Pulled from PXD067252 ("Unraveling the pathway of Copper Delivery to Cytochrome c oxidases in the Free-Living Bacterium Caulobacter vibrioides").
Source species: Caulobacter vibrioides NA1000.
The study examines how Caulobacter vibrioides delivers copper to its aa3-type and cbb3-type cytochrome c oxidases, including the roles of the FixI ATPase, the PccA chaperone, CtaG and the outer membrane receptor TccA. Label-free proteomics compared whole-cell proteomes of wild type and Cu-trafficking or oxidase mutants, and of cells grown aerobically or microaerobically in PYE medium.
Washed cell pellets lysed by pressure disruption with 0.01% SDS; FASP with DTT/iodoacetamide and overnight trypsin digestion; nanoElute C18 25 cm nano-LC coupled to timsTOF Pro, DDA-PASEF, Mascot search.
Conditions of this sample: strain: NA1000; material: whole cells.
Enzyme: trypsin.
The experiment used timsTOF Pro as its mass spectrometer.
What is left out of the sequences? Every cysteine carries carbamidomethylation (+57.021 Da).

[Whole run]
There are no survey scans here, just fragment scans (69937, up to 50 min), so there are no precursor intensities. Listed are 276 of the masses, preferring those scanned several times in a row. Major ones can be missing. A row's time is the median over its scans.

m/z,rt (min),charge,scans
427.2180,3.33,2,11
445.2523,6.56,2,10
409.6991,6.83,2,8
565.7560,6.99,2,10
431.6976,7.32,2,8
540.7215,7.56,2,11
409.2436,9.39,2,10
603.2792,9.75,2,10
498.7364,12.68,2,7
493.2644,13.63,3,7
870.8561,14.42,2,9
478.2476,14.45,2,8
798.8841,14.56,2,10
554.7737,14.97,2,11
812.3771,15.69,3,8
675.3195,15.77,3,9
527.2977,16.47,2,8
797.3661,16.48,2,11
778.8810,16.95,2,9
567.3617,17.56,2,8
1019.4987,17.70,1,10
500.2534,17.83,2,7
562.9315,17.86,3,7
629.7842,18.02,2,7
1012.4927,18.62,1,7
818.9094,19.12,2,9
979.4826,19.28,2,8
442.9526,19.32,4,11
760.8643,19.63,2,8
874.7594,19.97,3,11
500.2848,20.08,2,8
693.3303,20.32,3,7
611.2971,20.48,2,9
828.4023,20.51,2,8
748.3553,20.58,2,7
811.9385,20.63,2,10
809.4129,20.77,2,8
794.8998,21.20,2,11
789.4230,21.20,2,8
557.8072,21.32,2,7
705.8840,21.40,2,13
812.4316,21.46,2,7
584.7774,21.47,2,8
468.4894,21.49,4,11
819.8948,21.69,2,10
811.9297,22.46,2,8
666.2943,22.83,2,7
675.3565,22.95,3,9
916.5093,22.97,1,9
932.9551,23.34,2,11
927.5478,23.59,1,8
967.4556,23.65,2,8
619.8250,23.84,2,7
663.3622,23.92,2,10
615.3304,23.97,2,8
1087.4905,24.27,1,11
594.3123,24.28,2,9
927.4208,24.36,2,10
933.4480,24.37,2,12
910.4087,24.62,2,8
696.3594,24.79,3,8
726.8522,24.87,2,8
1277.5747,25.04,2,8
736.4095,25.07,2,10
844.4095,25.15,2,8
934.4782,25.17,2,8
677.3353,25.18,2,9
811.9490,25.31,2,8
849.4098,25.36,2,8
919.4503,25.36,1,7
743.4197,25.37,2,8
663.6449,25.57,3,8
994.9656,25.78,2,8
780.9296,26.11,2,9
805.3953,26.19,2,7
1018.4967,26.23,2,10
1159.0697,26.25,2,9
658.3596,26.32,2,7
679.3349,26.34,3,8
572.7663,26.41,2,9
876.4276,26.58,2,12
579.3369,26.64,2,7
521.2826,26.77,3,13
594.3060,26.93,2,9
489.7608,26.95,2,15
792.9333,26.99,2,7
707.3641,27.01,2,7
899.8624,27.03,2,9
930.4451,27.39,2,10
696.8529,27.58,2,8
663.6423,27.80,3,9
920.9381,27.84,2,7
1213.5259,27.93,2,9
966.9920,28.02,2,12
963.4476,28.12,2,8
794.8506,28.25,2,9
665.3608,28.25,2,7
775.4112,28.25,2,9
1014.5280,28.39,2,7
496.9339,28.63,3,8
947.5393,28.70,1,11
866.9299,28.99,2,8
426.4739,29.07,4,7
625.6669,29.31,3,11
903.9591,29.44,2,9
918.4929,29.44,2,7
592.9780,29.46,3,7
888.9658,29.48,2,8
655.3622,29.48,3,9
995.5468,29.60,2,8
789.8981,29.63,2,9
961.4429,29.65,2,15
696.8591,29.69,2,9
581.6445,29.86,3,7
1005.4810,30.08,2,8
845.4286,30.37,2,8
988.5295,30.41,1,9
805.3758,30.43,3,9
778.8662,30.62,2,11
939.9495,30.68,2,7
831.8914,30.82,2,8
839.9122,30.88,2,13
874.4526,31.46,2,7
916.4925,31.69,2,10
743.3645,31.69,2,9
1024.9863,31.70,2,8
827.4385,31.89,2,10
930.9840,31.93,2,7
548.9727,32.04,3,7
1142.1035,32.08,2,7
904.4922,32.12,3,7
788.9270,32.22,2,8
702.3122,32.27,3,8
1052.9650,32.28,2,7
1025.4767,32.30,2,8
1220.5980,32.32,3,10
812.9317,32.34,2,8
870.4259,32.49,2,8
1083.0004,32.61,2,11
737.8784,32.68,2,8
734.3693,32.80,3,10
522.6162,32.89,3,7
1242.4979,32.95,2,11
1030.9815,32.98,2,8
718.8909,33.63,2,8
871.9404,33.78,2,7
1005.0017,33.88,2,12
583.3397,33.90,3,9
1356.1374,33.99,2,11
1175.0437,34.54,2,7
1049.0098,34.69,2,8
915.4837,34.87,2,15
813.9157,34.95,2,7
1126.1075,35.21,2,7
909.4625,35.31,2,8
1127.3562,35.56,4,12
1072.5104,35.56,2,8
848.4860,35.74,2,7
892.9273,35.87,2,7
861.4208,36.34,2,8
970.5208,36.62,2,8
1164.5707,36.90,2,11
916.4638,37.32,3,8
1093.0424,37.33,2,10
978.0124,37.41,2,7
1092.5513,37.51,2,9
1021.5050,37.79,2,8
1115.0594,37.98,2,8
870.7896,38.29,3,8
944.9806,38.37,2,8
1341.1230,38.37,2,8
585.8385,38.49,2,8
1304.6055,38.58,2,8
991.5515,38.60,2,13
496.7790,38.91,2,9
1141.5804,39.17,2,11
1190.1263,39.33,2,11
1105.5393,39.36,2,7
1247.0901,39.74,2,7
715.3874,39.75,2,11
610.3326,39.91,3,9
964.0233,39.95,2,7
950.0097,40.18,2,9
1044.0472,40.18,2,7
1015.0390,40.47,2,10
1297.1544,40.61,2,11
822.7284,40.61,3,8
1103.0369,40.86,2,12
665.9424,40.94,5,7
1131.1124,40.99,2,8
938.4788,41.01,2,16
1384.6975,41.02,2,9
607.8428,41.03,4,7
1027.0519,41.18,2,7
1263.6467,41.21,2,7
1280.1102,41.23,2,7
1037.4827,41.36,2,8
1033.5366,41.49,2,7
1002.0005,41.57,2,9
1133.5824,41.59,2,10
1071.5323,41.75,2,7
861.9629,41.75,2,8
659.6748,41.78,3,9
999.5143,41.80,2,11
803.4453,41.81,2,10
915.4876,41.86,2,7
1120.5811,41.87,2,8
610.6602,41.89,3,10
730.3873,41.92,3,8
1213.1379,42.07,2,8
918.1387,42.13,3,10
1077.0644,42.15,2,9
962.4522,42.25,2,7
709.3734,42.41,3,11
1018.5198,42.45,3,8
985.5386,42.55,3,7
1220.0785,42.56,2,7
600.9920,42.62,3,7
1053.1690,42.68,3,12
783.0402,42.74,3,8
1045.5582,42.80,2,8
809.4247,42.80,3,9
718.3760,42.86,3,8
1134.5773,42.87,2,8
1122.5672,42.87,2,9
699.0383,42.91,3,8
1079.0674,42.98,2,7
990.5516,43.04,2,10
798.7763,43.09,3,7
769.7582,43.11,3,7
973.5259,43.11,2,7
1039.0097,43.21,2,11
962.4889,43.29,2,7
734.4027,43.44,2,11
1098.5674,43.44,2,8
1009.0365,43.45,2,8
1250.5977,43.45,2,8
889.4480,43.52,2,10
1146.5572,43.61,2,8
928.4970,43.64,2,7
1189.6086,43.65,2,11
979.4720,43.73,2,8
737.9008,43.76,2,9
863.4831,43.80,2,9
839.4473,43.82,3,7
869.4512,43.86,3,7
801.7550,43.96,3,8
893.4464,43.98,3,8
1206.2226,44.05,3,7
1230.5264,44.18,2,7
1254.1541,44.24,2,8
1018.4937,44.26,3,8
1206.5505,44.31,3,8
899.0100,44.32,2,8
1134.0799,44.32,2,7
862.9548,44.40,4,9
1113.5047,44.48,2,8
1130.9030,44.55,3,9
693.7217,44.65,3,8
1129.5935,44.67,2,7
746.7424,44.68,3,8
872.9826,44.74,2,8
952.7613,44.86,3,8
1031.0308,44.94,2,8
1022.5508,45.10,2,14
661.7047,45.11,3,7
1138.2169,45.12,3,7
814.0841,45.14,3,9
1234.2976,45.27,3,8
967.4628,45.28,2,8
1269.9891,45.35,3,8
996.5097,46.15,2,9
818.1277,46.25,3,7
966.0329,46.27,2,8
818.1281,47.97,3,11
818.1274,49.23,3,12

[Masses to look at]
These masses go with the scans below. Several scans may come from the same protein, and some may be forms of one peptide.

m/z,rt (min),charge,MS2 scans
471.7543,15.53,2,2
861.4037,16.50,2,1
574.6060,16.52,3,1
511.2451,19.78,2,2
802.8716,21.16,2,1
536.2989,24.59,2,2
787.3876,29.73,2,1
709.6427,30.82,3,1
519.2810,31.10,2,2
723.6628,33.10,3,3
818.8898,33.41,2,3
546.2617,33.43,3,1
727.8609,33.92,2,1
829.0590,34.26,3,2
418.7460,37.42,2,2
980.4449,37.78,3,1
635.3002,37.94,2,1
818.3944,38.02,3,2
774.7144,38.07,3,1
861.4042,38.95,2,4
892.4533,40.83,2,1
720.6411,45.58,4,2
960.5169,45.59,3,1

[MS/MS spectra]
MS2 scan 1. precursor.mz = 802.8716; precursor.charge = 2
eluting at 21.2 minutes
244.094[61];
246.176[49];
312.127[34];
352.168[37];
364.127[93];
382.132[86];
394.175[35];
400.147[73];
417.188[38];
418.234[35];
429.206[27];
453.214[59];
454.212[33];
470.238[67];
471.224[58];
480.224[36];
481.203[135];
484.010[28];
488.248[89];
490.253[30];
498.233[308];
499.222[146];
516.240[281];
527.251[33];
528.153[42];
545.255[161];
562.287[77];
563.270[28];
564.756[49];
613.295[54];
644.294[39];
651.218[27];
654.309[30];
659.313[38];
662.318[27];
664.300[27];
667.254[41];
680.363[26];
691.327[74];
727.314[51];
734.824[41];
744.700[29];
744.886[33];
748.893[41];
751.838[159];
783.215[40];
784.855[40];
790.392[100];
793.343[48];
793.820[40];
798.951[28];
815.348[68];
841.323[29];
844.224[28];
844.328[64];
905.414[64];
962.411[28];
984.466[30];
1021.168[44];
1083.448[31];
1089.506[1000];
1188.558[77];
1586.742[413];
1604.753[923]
Peak assignments:
1089.51 → y11
498.23 → b6-18
516.24 → b6
545.26 → y11^2+
499.22 → b6-17
790.39 → y8
488.25 → a6
562.29 → y6
1188.56 → y12
691.33 → y7
400.15 → b5-17
815.35 → b9
905.41 → y9
453.21 → y9^2+
613.30 → b7
246.18 → y2
418.23 → y4
312.13 → b4-18
1083.45 → b12-17
Rank 1: QGGSSVPSDVEGSGDVK
Confidence: 99%

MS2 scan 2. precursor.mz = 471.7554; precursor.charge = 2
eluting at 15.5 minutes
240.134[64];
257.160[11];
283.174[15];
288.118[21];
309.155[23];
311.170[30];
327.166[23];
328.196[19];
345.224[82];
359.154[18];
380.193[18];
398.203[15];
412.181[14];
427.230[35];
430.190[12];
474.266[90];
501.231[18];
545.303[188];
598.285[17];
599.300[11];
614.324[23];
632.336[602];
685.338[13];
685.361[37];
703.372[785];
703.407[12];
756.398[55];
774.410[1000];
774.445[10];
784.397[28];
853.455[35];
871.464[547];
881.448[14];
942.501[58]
Peak assignments:
774.41 → y8
703.37 → y7
632.34 → y6
871.46 → y9
545.30 → y5
474.27 → y4
345.22 → y3
240.13 → b3
942.50 → parent
756.40 → y8-18
685.36 → y7-18
853.46 → y9-18
427.23 → y9-18^2+
311.17 → b4
327.17 → internal-PAAS
614.32 → y6-18
288.12 → internal-SAE
328.20 → y3-17
380.19 → b5-18
359.15 → internal-ASAE
598.29 → b7
283.17 → a4
398.20 → b5
257.16 → y2-17
Rank 1: APAASAEAVR
Confidence: 99%

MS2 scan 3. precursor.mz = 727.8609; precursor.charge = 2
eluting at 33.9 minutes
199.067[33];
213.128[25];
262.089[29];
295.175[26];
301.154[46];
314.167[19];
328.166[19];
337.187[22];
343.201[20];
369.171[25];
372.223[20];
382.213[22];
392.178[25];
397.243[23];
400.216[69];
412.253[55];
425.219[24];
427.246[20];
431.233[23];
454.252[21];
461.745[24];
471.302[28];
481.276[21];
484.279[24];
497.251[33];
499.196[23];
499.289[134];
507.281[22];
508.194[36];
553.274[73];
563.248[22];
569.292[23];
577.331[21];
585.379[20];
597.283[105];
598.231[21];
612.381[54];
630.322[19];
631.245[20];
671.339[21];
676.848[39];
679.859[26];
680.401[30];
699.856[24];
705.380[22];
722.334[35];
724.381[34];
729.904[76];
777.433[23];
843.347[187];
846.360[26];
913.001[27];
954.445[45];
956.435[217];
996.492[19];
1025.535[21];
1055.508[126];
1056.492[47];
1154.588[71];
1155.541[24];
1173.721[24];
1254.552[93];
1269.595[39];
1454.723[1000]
Peak assignments:
1454.72 → parent
956.44 → y7
843.35 → y6
499.29 → b5
1055.51 → y8
597.28 → y4
1154.59 → y9
400.22 → b4
612.38 → b6
301.15 → b3
1269.60 → y10
382.21 → b4-18
481.28 → b5-18
343.20 → internal-KDV
372.22 → a4
Rank 1: GKDVVIDMVCYR
Confidence: 99%

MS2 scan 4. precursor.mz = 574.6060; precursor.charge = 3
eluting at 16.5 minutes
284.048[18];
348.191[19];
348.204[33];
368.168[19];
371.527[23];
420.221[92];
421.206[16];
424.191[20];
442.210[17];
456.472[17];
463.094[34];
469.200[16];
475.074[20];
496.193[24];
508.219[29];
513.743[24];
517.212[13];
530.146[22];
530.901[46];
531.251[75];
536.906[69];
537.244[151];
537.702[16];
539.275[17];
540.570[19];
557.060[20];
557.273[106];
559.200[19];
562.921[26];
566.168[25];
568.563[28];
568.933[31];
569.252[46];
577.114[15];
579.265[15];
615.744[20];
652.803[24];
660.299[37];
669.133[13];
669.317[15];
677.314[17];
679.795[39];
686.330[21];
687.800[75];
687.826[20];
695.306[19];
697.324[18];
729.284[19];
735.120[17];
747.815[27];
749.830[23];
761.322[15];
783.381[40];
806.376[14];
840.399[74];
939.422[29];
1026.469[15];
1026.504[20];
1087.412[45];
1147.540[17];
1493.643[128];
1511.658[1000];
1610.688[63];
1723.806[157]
Peak assignments:
1511.66 → y14
1493.64 → y14-18
557.27 → y5
420.22 → y4
687.80 → y13^2+
840.40 → y8
536.91 → y15^3+
569.25 → y11-17^2+
783.38 → y7
348.20 → b3
568.93 → parent-17^3+
939.42 → b9
747.82 → y14-17^2+
686.33 → y6
695.31 → b13^2+
697.32 → b6
539.28 → y5-18
Rank 1: LPHGYEGQGPEHSSAR
Confidence: 99%

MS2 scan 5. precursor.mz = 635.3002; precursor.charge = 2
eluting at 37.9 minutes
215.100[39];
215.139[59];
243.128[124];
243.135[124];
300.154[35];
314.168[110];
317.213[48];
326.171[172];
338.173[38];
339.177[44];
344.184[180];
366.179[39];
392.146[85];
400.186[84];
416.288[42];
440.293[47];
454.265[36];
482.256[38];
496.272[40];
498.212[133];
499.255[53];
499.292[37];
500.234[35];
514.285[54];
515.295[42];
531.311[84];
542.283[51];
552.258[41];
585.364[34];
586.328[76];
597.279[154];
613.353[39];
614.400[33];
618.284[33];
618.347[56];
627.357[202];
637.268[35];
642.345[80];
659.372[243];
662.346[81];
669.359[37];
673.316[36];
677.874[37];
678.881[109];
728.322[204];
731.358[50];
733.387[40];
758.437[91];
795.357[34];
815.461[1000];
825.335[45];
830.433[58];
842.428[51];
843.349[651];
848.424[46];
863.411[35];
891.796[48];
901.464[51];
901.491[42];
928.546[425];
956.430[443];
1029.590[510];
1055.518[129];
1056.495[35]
Against scan 3, this peptide measures about 185.12 Da lighter. Shared peaks include that scan's y4, y6, y7 and y8. Shifted by that mass: scan 3's b4 to 215.10 (b2 here), b5 to 314.17 (b3 here).
Peak assignments:
843.35 → y6
956.43 → y7
728.32 → y5
597.28 → y4
498.21 → y3
1055.52 → y8
314.17 → b3
514.29 → a5
542.28 → b5
825.34 → y6-18
215.10 → b2
673.32 → b6
Rank 1: DVVIDMVCYR
Confidence: 99%

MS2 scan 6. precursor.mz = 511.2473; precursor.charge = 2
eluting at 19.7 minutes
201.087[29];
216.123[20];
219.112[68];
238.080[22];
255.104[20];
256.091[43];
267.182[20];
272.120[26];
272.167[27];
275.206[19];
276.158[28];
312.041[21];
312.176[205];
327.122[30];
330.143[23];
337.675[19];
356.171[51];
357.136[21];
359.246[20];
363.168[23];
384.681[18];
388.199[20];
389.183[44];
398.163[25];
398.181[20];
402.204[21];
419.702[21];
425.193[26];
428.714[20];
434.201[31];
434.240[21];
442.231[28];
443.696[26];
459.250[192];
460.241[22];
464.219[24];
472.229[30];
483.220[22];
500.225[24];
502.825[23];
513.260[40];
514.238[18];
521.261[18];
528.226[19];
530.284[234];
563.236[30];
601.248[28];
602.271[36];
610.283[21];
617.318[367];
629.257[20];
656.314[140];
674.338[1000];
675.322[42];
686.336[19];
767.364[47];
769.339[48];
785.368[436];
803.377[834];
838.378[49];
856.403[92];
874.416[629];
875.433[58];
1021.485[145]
Peak assignments:
674.34 → y6
803.38 → y7
874.42 → y8
785.37 → y7-18
617.32 → y5
530.28 → y4
312.18 → y2
459.25 → y3
1021.49 → parent
656.31 → y6-18
856.40 → y8-18
219.11 → b2
356.17 → internal-AFH
513.26 → y4-17
563.24 → b6
201.09 → internal-AE
330.14 → b3-18
363.17 → internal-GSAF
428.71 → y8-18^2+
337.68 → y6^2+
Rank 1: FAEGSAFHR
Confidence: 99%

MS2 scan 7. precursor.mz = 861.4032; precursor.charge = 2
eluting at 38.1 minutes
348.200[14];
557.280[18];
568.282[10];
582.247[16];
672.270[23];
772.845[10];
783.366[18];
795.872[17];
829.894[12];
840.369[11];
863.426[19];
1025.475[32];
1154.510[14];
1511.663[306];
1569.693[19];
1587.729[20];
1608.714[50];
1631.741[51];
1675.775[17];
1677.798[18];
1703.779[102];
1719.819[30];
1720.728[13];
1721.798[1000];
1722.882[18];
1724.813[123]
Same neutral mass as scan 4, at another charge, but 22 min later. The peaks in common include that scan's b3, y5, y7 and y14.
Peak assignments:
1721.80 → parent
1511.66 → y14
1608.71 → y15
1025.48 → y10
557.28 → y5
783.37 → y7
795.87 → y15-18^2+
348.20 → b3
1154.51 → y11
568.28 → b5
Rank 1: LPHGYEGQGPEHSSAR
Confidence: 90%

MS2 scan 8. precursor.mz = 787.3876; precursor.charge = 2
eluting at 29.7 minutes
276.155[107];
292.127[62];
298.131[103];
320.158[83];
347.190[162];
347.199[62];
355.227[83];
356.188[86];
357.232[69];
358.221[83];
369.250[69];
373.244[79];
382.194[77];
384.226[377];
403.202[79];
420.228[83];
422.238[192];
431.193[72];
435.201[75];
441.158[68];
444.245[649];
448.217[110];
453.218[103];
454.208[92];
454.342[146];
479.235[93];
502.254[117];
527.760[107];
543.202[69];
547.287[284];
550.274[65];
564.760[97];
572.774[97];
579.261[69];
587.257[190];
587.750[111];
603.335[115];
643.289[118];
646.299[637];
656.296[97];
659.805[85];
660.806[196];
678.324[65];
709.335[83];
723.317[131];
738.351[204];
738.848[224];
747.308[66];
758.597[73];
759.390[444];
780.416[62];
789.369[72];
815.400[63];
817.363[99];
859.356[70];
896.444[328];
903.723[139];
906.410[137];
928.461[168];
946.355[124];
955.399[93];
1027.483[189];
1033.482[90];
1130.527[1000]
Peak assignments:
1130.53 → b10
444.25 → y4
646.30 → y6
759.39 → y7
384.23 → b4
896.44 → y8
547.29 → b5
587.26 → y10-17^2+
1027.48 → y9
928.46 → b8
347.19 → y3
448.22 → internal-GVQY
276.16 → y2
659.81 → y11^2+
709.34 → y12^2+
678.32 → b6
815.40 → b7
292.13 → internal-QY
Rank 1: VGVQYMHISDPAEK
Confidence: 99%

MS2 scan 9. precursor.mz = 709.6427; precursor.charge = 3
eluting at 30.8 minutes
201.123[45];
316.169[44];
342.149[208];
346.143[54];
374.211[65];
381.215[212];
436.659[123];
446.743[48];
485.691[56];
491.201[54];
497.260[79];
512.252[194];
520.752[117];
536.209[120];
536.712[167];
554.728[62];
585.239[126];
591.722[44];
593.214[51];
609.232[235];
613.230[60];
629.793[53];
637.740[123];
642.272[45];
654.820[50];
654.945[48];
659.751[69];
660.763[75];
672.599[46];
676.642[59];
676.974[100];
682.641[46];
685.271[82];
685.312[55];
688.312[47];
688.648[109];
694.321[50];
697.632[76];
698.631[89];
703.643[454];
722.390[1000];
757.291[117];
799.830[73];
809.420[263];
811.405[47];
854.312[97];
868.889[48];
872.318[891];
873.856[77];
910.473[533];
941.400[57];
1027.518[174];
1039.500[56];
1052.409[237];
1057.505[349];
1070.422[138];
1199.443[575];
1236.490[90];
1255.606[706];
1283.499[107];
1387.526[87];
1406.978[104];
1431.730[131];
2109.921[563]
Peak assignments:
722.39 → y6
872.32 → b8
1255.61 → y11
1199.44 → b11-18
910.47 → y8
703.64 → parent-18^3+
1057.51 → y9
809.42 → y7
1052.41 → b10-18
609.23 → b11^2+
381.22 → y3
342.15 → b3
512.25 → y4
1070.42 → b10
585.24 → b5
436.66 → b8^2+
520.75 → y9-17^2+
757.29 → b7
688.65 → parent-64^3+ iso1
854.31 → b8-18
1387.53 → b13-18
873.86 → b16^2+
799.83 → b15-17^2+
659.75 → b12^2+
1039.50 → y9-18
346.14 → internal-PTM(+15.99)
688.31 → parent-64^3+
201.12 → y2-17
642.27 → b6
Rank 1: FGHNEGDDPTM(+15.99)TSPLMYAK
Confidence: 99%

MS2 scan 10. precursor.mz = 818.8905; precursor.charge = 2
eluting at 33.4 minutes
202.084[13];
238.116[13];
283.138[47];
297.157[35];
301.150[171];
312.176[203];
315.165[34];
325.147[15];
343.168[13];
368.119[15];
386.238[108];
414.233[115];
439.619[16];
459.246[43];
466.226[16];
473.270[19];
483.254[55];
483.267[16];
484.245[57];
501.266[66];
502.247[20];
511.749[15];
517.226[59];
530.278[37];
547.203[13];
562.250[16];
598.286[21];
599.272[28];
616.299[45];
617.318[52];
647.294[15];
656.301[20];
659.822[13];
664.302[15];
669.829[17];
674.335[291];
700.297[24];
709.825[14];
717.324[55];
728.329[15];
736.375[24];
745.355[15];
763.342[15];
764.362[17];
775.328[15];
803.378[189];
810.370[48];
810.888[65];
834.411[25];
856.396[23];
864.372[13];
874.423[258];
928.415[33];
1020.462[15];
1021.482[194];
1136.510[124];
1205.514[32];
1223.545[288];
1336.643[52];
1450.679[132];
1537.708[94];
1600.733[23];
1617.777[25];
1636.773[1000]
Compared with scan 6, this peptide measures about 615.29 Da heavier. Shared peaks include that scan's y2, y3, y4, y5, y6, y7 and y8. Moved by the same mass: scan 6's b2 to 834.41 (b8 here).
Peak assignments:
1636.77 → parent
674.34 → y6
1223.55 → y11
874.42 → y8
312.18 → y2
1021.48 → y9
803.38 → y7
301.15 → b3
1450.68 → y13
1136.51 → y10
414.23 → b4
386.24 → a4
1537.71 → y14
501.27 → b5
484.25 → b5-17
717.32 → y13-17^2+
483.25 → b5-18
1336.64 → y12
617.32 → y5
810.37 → parent-17^2+
283.14 → b3-18
616.30 → b6
459.25 → y3
530.28 → y4
297.16 → internal-SNL-18
315.17 → internal-SNL
1205.51 → y11-18
599.27 → b6-17
834.41 → b8
856.40 → y8-18
598.29 → b6-18
502.25 → y9-18^2+
473.27 → a5
745.36 → b7-18
1020.46 → b10
202.08 → internal-SN
659.82 → y12-18^2+
Rank 1: VSNLSDFAEGSAFHR
Confidence: 99%

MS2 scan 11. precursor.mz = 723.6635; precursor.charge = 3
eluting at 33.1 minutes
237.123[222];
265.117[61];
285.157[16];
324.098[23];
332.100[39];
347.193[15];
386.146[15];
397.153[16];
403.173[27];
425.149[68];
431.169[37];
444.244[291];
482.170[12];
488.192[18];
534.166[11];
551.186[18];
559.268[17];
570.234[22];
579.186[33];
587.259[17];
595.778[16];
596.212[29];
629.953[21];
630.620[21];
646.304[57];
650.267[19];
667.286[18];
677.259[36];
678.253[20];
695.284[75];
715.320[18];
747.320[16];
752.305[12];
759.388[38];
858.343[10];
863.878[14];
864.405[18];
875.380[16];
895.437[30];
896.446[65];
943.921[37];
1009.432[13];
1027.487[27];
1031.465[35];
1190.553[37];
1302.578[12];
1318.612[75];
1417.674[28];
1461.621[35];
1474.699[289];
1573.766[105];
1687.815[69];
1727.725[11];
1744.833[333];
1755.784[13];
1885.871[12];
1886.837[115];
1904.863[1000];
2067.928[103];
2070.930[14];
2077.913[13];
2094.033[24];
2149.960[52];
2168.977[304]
Relative to scan 8, the neutral mass is about 595.21 Da heavier. The peaks in common include scan 8's y3, y4, y6, y7, y8 and y9.
Peak assignments:
1904.86 → y17
1744.83 → y16
2168.98 → parent
444.24 → y4
1474.70 → y13
237.12 → a2
1886.84 → y17-18
1573.77 → y14
2067.93 → y18
695.28 → b6
1318.61 → y11
1687.82 → y15
425.15 → b3
896.45 → y8
265.12 → b2
646.30 → y6
332.10 → internal-CGN
759.39 → y7
1190.55 → y10
431.17 → internal-CGNV
943.92 → y17-18^2+
579.19 → b5-17
596.21 → b5
1417.67 → y12
1027.49 → y9
324.10 → internal-YC
678.25 → b6-17
667.29 → a6
864.41 → y16-17^2+
559.27 → y5
595.78 → y10^2+
285.16 → internal-GVQ
397.15 → a3
347.19 → y3
482.17 → b4
752.31 → b7
Rank 1: TYCGNVGVQYMHISDPAEK
Confidence: 99%

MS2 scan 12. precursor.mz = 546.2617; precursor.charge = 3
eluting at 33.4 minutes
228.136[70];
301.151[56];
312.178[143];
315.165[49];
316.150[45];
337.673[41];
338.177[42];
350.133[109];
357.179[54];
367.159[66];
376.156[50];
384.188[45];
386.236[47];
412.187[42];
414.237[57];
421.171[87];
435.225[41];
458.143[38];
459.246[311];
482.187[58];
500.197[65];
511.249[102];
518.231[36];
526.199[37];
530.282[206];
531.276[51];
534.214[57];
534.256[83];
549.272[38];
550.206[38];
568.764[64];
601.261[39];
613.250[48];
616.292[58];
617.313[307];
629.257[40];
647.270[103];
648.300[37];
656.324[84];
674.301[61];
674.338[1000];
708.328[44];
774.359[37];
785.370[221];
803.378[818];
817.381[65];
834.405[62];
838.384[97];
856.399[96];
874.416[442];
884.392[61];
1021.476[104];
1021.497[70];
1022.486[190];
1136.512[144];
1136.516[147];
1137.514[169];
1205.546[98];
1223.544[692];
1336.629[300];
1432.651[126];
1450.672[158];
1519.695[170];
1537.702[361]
The same neutral mass as scan 10, in a different charge state and at about the same time. The peaks in common include that scan's y7, y8, y9, y10, y11, y12, y13 and y14.
Peak assignments:
674.34 → y6
803.38 → y7
1223.54 → y11
874.42 → y8
1537.70 → y14
459.25 → y3
617.31 → y5
1336.63 → y12
785.37 → y7-18
530.28 → y4
1519.70 → y14-18
1137.51 → y10 iso1
1450.67 → y13
1136.51 → y10
312.18 → y2
1432.65 → y13-18
350.13 → internal-SDF
1021.48 → y9
511.25 → y9^2+
1205.55 → y11-18
856.40 → y8-18
421.17 → internal-SDFA
656.32 → y6-18
228.14 → internal-NL
817.38 → b8-17
568.76 → y10^2+
834.41 → b8
616.29 → b6
414.24 → b4
301.15 → b3
315.17 → internal-SNL
316.15 → internal-LSD
337.67 → y6^2+
Rank 1: VSNLSDFAEGSAFHR
Confidence: 99%

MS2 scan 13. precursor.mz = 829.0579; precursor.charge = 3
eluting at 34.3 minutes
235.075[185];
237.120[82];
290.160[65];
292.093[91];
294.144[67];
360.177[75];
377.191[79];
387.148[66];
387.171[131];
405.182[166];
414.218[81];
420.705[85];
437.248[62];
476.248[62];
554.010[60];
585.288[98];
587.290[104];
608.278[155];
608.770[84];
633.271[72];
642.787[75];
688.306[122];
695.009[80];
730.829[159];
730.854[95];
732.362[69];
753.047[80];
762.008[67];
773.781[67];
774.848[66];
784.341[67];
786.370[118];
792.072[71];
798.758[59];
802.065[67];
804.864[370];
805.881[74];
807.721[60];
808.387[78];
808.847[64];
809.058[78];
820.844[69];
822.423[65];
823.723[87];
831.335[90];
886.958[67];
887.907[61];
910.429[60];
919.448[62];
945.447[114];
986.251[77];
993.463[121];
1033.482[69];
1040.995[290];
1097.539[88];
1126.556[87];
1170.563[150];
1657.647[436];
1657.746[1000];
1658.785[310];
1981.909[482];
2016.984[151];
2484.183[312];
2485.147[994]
Peak assignments:
1981.91 → y18
804.86 → y15^2+
1041.00 → y19^2+
235.08 → b2
405.18 → b4
2016.98 → y19-64
387.17 → b4-18
587.29 → b6-64
730.85 → b13^2+
292.09 → b3
1097.54 → y20^2+
420.71 → y8^2+
633.27 → b6-18
1033.48 → b19^2+
Rank 1: M(+15.99)SGLVM(+15.99)LLPHGYEGQGPEHSSAR
Confidence: 90%

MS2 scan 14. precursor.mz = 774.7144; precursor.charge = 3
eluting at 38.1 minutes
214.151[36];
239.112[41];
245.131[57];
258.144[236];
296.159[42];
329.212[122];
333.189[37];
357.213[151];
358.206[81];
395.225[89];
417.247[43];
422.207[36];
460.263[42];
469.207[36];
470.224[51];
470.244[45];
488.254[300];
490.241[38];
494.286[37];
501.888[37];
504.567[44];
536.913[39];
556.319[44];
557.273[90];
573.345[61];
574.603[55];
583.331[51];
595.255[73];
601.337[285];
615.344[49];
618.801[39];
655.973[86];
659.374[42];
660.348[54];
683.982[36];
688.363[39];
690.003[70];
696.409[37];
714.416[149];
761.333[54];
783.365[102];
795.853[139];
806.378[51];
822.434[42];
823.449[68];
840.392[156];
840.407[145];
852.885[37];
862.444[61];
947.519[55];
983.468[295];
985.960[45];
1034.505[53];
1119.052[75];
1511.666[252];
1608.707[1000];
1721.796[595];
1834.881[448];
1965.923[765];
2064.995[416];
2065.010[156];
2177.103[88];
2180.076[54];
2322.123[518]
Relative to scan 4, this peptide measures about 600.33 Da heavier. Shared peaks include scan 4's y5, y7, y8 and y14.
Peak assignments:
1608.71 → y15
1965.92 → y18
1721.80 → y16
2322.12 → parent
1834.88 → y17
2065.00 → y19
488.25 → b5
983.47 → y18^2+
601.34 → b6
1511.67 → y14
258.14 → b3
840.39 → y8
357.21 → b4
714.42 → b7
795.85 → y15-18^2+
783.37 → y7
557.27 → y5
573.35 → a6
245.13 → internal-ML
583.33 → b6-18
470.24 → b5-18
333.19 → y3
852.89 → y16-17^2+
696.41 → b7-18
Rank 1: SGLVMLLPHGYEGQGPEHSSAR
Confidence: 90%

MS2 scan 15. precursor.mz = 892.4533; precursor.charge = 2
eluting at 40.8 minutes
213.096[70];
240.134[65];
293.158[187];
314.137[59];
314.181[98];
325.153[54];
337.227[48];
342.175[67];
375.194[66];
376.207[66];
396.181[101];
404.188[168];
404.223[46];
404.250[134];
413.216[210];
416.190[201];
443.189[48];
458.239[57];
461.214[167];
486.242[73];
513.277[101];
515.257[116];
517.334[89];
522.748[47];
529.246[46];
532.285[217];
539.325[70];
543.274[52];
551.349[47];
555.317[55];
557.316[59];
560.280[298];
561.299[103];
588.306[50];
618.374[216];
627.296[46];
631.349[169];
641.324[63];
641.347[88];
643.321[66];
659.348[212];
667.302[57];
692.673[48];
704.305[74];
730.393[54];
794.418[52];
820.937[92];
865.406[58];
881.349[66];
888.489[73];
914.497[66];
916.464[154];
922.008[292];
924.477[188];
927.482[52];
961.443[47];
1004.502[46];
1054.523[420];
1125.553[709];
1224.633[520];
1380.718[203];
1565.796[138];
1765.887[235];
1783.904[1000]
Peak assignments:
1783.90 → parent
1125.55 → y10
1224.63 → y11
1054.52 → y9
560.28 → b6
532.29 → a6
618.37 → y6
659.35 → b7
1380.72 → y13
404.19 → b4
461.21 → b5
1565.80 → y15
404.25 → y4
517.33 → y5
641.35 → b7-18
342.18 → internal-GQGV
730.39 → b8
Rank 1: FAGQGVVAECFTLSGLK
Confidence: 99%

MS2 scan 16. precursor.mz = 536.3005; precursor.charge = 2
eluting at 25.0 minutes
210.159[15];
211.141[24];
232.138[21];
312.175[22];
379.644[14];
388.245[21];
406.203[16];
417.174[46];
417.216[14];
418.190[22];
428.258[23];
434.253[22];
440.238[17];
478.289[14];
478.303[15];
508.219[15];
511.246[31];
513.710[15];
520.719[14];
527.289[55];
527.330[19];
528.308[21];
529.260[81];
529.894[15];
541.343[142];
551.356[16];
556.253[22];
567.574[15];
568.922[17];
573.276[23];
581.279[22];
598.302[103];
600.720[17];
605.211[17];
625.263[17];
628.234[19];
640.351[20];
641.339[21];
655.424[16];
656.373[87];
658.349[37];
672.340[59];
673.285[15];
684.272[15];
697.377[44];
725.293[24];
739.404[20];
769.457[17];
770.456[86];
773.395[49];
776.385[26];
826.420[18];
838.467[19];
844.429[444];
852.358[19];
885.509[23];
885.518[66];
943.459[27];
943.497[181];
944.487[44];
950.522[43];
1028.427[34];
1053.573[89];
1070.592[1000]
Peak assignments:
844.43 → y7
943.50 → y8
672.34 → y5
527.29 → parent-18^2+
773.40 → y6
417.17 → y3
211.14 → b2-17
428.26 → internal-ATVR
573.28 → y4
556.25 → y4-17
434.25 → b8^2+
826.42 → y7-18
655.42 → b6
210.16 → b2-18
Rank 1: KVATVRPDW
Confidence: 99%

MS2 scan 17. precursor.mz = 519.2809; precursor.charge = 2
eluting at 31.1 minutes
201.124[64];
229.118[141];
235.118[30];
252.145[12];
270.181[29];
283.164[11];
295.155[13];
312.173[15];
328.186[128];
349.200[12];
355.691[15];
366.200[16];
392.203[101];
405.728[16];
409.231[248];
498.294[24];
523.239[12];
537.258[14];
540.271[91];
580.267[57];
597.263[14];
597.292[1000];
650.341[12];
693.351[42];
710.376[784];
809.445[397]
Peak assignments:
597.29 → y5
710.38 → y6
809.45 → y7
409.23 → y3
229.12 → b2
328.19 → b3
392.20 → y3-17
540.27 → y4
201.12 → a2
580.27 → y5-17
693.35 → y6-17
235.12 → internal-PH
270.18 → internal-VLG
498.29 → b5
312.17 → y2
355.69 → y6^2+
295.16 → y2-17
523.24 → y4-17
Rank 1: DIVLGMPHR
Confidence: 99%

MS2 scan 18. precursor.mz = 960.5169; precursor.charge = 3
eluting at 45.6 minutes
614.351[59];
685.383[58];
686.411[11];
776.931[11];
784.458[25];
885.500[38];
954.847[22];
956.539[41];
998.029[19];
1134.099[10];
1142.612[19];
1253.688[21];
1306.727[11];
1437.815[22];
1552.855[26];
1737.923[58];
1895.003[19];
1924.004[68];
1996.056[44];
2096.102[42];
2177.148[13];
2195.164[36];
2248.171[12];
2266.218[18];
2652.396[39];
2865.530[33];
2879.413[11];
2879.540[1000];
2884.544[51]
Peak assignments:
2879.54 → parent
1924.00 → b17
614.35 → y6
1737.92 → b16
685.38 → y7
1996.06 → y19-17
2096.10 → b19
956.54 → y10
2652.40 → y25
885.50 → y9
2195.16 → b20
1552.86 → b14
784.46 → y8
954.85 → parent-17^3+
1437.82 → b13
1253.69 → b11
998.03 → b18^2+
1142.61 → y11
2266.22 → b21
2177.15 → b20-18
2248.17 → b21-18
776.93 → b14^2+
1306.73 → b12-18
Rank 1: KVATVRPDWLSALDGQWATVAPAVEAK
Confidence: 90%

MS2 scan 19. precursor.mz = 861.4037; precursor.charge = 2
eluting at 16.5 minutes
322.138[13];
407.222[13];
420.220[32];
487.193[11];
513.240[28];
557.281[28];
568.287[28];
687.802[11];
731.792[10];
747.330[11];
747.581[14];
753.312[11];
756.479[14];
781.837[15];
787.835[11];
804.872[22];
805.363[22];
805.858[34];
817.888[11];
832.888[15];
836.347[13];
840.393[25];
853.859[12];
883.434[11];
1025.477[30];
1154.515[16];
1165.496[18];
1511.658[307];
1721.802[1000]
Same precursor as scan 7, but 22 min earlier. The peaks in common include that scan's b5, y5, y10, y11 and y14.
Peak assignments:
1721.80 → parent
1511.66 → y14
420.22 → y4
1025.48 → y10
557.28 → y5
513.24 → y10^2+
568.29 → b5
840.39 → y8
1154.52 → y11
487.19 → internal-HGYE
687.80 → y13^2+
747.33 → y14-18^2+
Rank 1: LPHGYEGQGPEHSSAR
Confidence: 99%

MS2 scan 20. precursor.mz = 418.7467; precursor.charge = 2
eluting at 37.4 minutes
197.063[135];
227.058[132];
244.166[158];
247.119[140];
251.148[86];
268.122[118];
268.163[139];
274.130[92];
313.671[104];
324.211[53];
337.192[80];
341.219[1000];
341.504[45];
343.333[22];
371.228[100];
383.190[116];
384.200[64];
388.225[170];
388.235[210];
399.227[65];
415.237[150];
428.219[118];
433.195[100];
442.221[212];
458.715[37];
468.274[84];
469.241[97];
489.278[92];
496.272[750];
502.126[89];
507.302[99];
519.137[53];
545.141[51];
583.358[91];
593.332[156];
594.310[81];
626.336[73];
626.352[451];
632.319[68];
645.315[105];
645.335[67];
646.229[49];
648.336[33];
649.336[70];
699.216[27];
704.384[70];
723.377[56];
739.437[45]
Peak assignments:
341.22 → y3
496.27 → b5
626.35 → y6
244.17 → y2
593.33 → b6
268.16 → b3
383.19 → internal-GLDP
739.44 → y7
Rank 1: PLGLDPPK
Confidence: 95%

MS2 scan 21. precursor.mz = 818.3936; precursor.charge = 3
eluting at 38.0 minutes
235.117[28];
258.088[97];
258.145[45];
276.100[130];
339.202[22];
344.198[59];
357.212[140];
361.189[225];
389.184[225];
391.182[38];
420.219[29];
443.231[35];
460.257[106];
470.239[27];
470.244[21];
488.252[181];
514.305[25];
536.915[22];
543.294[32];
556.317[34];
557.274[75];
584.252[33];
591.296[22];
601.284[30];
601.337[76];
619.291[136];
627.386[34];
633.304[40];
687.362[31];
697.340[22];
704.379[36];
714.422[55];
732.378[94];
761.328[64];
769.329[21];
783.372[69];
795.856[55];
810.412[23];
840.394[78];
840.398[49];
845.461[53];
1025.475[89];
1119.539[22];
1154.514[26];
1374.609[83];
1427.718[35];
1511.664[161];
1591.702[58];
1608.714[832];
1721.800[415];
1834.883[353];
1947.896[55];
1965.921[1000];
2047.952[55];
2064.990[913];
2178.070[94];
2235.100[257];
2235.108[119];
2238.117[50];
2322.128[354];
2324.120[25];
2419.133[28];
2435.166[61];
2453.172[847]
Relative to scan 14, the neutral mass is about 131.04 Da heavier. Shared peaks include scan 14's y7, y8, y14, y15, y16, y17, y18 and y19. Shifted by that mass: scan 14's b3 to 389.18 (b4 here), b4 to 488.25 (b5 here), b5 to 619.29 (b6 here), b6 to 732.38 (b7 here), b7 to 845.46 (b8 here).
Peak assignments:
1965.92 → y18
2064.99 → y19
2453.17 → parent
1608.71 → y15
1721.80 → y16
2322.13 → y22
1834.88 → y17
2235.10 → y21
389.18 → b4
361.19 → a4
488.25 → b5
1511.66 → y14
357.21 → internal-SGLV
619.29 → b6
276.10 → b3
460.26 → a5
258.09 → b3-18
2178.07 → y20
732.38 → b7
1025.48 → y10
1374.61 → y13
840.39 → y8
557.27 → y5
783.37 → y7
344.20 → internal-LVM
795.86 → y15-18^2+
1947.90 → y18-18
2047.95 → y19-17
845.46 → b8
258.15 → internal-SGL
704.38 → a7
601.28 → b6-18
420.22 → y4
235.12 → internal-PH
1154.51 → y11
591.30 → a6
470.24 → b5-18
Rank 1: MSGLVMLLPHGYEGQGPEHSSAR
Confidence: 99%

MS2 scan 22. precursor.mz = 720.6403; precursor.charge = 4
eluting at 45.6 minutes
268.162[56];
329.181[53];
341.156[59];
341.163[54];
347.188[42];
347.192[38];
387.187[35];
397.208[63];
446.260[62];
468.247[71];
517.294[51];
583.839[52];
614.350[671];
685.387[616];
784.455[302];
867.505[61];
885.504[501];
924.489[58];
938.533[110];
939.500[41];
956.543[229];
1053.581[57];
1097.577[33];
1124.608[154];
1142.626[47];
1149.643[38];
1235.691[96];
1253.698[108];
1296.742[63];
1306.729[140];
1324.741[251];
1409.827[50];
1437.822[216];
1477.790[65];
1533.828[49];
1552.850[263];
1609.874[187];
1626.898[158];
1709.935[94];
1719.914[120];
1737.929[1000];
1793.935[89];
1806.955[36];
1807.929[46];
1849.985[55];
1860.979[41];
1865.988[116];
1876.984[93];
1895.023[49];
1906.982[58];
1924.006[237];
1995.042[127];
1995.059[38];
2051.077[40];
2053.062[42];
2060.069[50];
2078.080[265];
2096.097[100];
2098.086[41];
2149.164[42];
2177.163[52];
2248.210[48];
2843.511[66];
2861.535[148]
Same neutral mass as scan 18, at another charge and at about the same time. Shared peaks include that scan's b17, b19, y6, y7, y8, y9, y10 and y11.
Peak assignments:
1737.93 → b16
614.35 → y6
685.39 → y7
885.50 → y9
784.46 → y8
2078.08 → b19-18
1552.85 → b14
1324.74 → b12
1924.01 → b17
956.54 → y10
1437.82 → b13
1609.87 → b15
1124.61 → y11-18
1306.73 → b12-18
1995.04 → b18
1719.91 → b16-18
938.53 → y10-18
1253.70 → b11
2096.10 → b19
1235.69 → b11-18
1709.94 → a16
468.25 → internal-PAVEA
1296.74 → a12
397.21 → internal-PAVE
446.26 → y4
867.51 → b8
1906.98 → b17-17
1053.58 → b9
329.18 → y3-18
583.84 → b10^2+
2177.16 → b20-18
517.29 → y5
1409.83 → a13
1142.63 → y11
347.19 → y3
1149.64 → b10-17
387.19 → internal-SALD
Rank 1: KVATVRPDWLSALDGQWATVAPAVEAK
Confidence: 99%

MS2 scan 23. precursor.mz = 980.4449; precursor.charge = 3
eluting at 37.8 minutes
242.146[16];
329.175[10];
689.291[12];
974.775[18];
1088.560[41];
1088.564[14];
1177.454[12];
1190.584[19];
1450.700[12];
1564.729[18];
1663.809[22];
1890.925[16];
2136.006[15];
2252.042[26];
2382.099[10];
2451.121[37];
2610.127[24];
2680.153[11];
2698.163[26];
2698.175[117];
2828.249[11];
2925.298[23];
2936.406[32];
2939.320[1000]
Peak assignments:
2939.32 → parent
2698.18 → y23
2451.12 → y21
1663.81 → y14
1564.73 → y13
974.78 → parent-17^3+
1890.93 → y16
242.15 → b2
2136.01 → y18
1088.56 → y9
1177.45 → b10
689.29 → b6
1450.70 → y12
2680.15 → y23-18
Rank 1: LQSCAEDNMQVVNCTTPANYFHALR
Confidence: 90%

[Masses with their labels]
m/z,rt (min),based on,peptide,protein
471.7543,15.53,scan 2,APAASAEAVR,sucA
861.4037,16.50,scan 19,LPHGYEGQGPEHSSAR,sucA
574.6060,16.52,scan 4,LPHGYEGQGPEHSSAR,sucA
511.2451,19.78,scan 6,FAEGSAFHR,sucA
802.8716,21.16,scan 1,QGGSSVPSDVEGSGDVK,sucA
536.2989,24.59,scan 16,KVATVRPDW,sucA
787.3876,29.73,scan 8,VGVQYMHISDPAEK,sucA
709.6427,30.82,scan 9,FGHNEGDDPTM(+15.99)TSPLMYAK,sucA
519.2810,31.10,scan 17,DIVLGMPHR,sucA
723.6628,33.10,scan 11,TYCGNVGVQYMHISDPAEK,sucA
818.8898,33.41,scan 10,VSNLSDFAEGSAFHR,sucA
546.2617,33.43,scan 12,VSNLSDFAEGSAFHR,sucA
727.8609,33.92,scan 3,GKDVVIDMVCYR,sucA
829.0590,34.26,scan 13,M(+15.99)SGLVM(+15.99)LLPHGYEGQGPEHSSAR,sucA
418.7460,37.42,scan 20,PLGLDPPK,sucA
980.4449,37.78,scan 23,LQSCAEDNMQVVNCTTPANYFHALR,sucA
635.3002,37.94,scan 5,DVVIDMVCYR,sucA
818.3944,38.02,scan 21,MSGLVMLLPHGYEGQGPEHSSAR,sucA
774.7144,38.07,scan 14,SGLVMLLPHGYEGQGPEHSSAR,sucA
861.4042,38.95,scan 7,LPHGYEGQGPEHSSAR,sucA
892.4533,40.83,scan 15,FAGQGVVAECFTLSGLK,sucA
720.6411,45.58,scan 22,KVATVRPDWLSALDGQWATVAPAVEAK,sucA
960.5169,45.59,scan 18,KVATVRPDWLSALDGQWATVAPAVEAK,sucA

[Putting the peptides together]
- Scans 1, 2, 3, 4, 5, 6, 7, 8, 9, 10, 11, 12, 13, 14, 15, 16, 17, 18, 19, 20, 21, 22 and 23: 18 peptides of 2-oxoglutarate dehydrogenase E1 component (sucA, A0A0H3C4B5). These scans cover residues 71-97, 106-115, 143-150, 194-212, 286-294, 316-332, 400-416, 484-495, 497-515, 753-775, 780-804 and 830-844 of its 987 residues.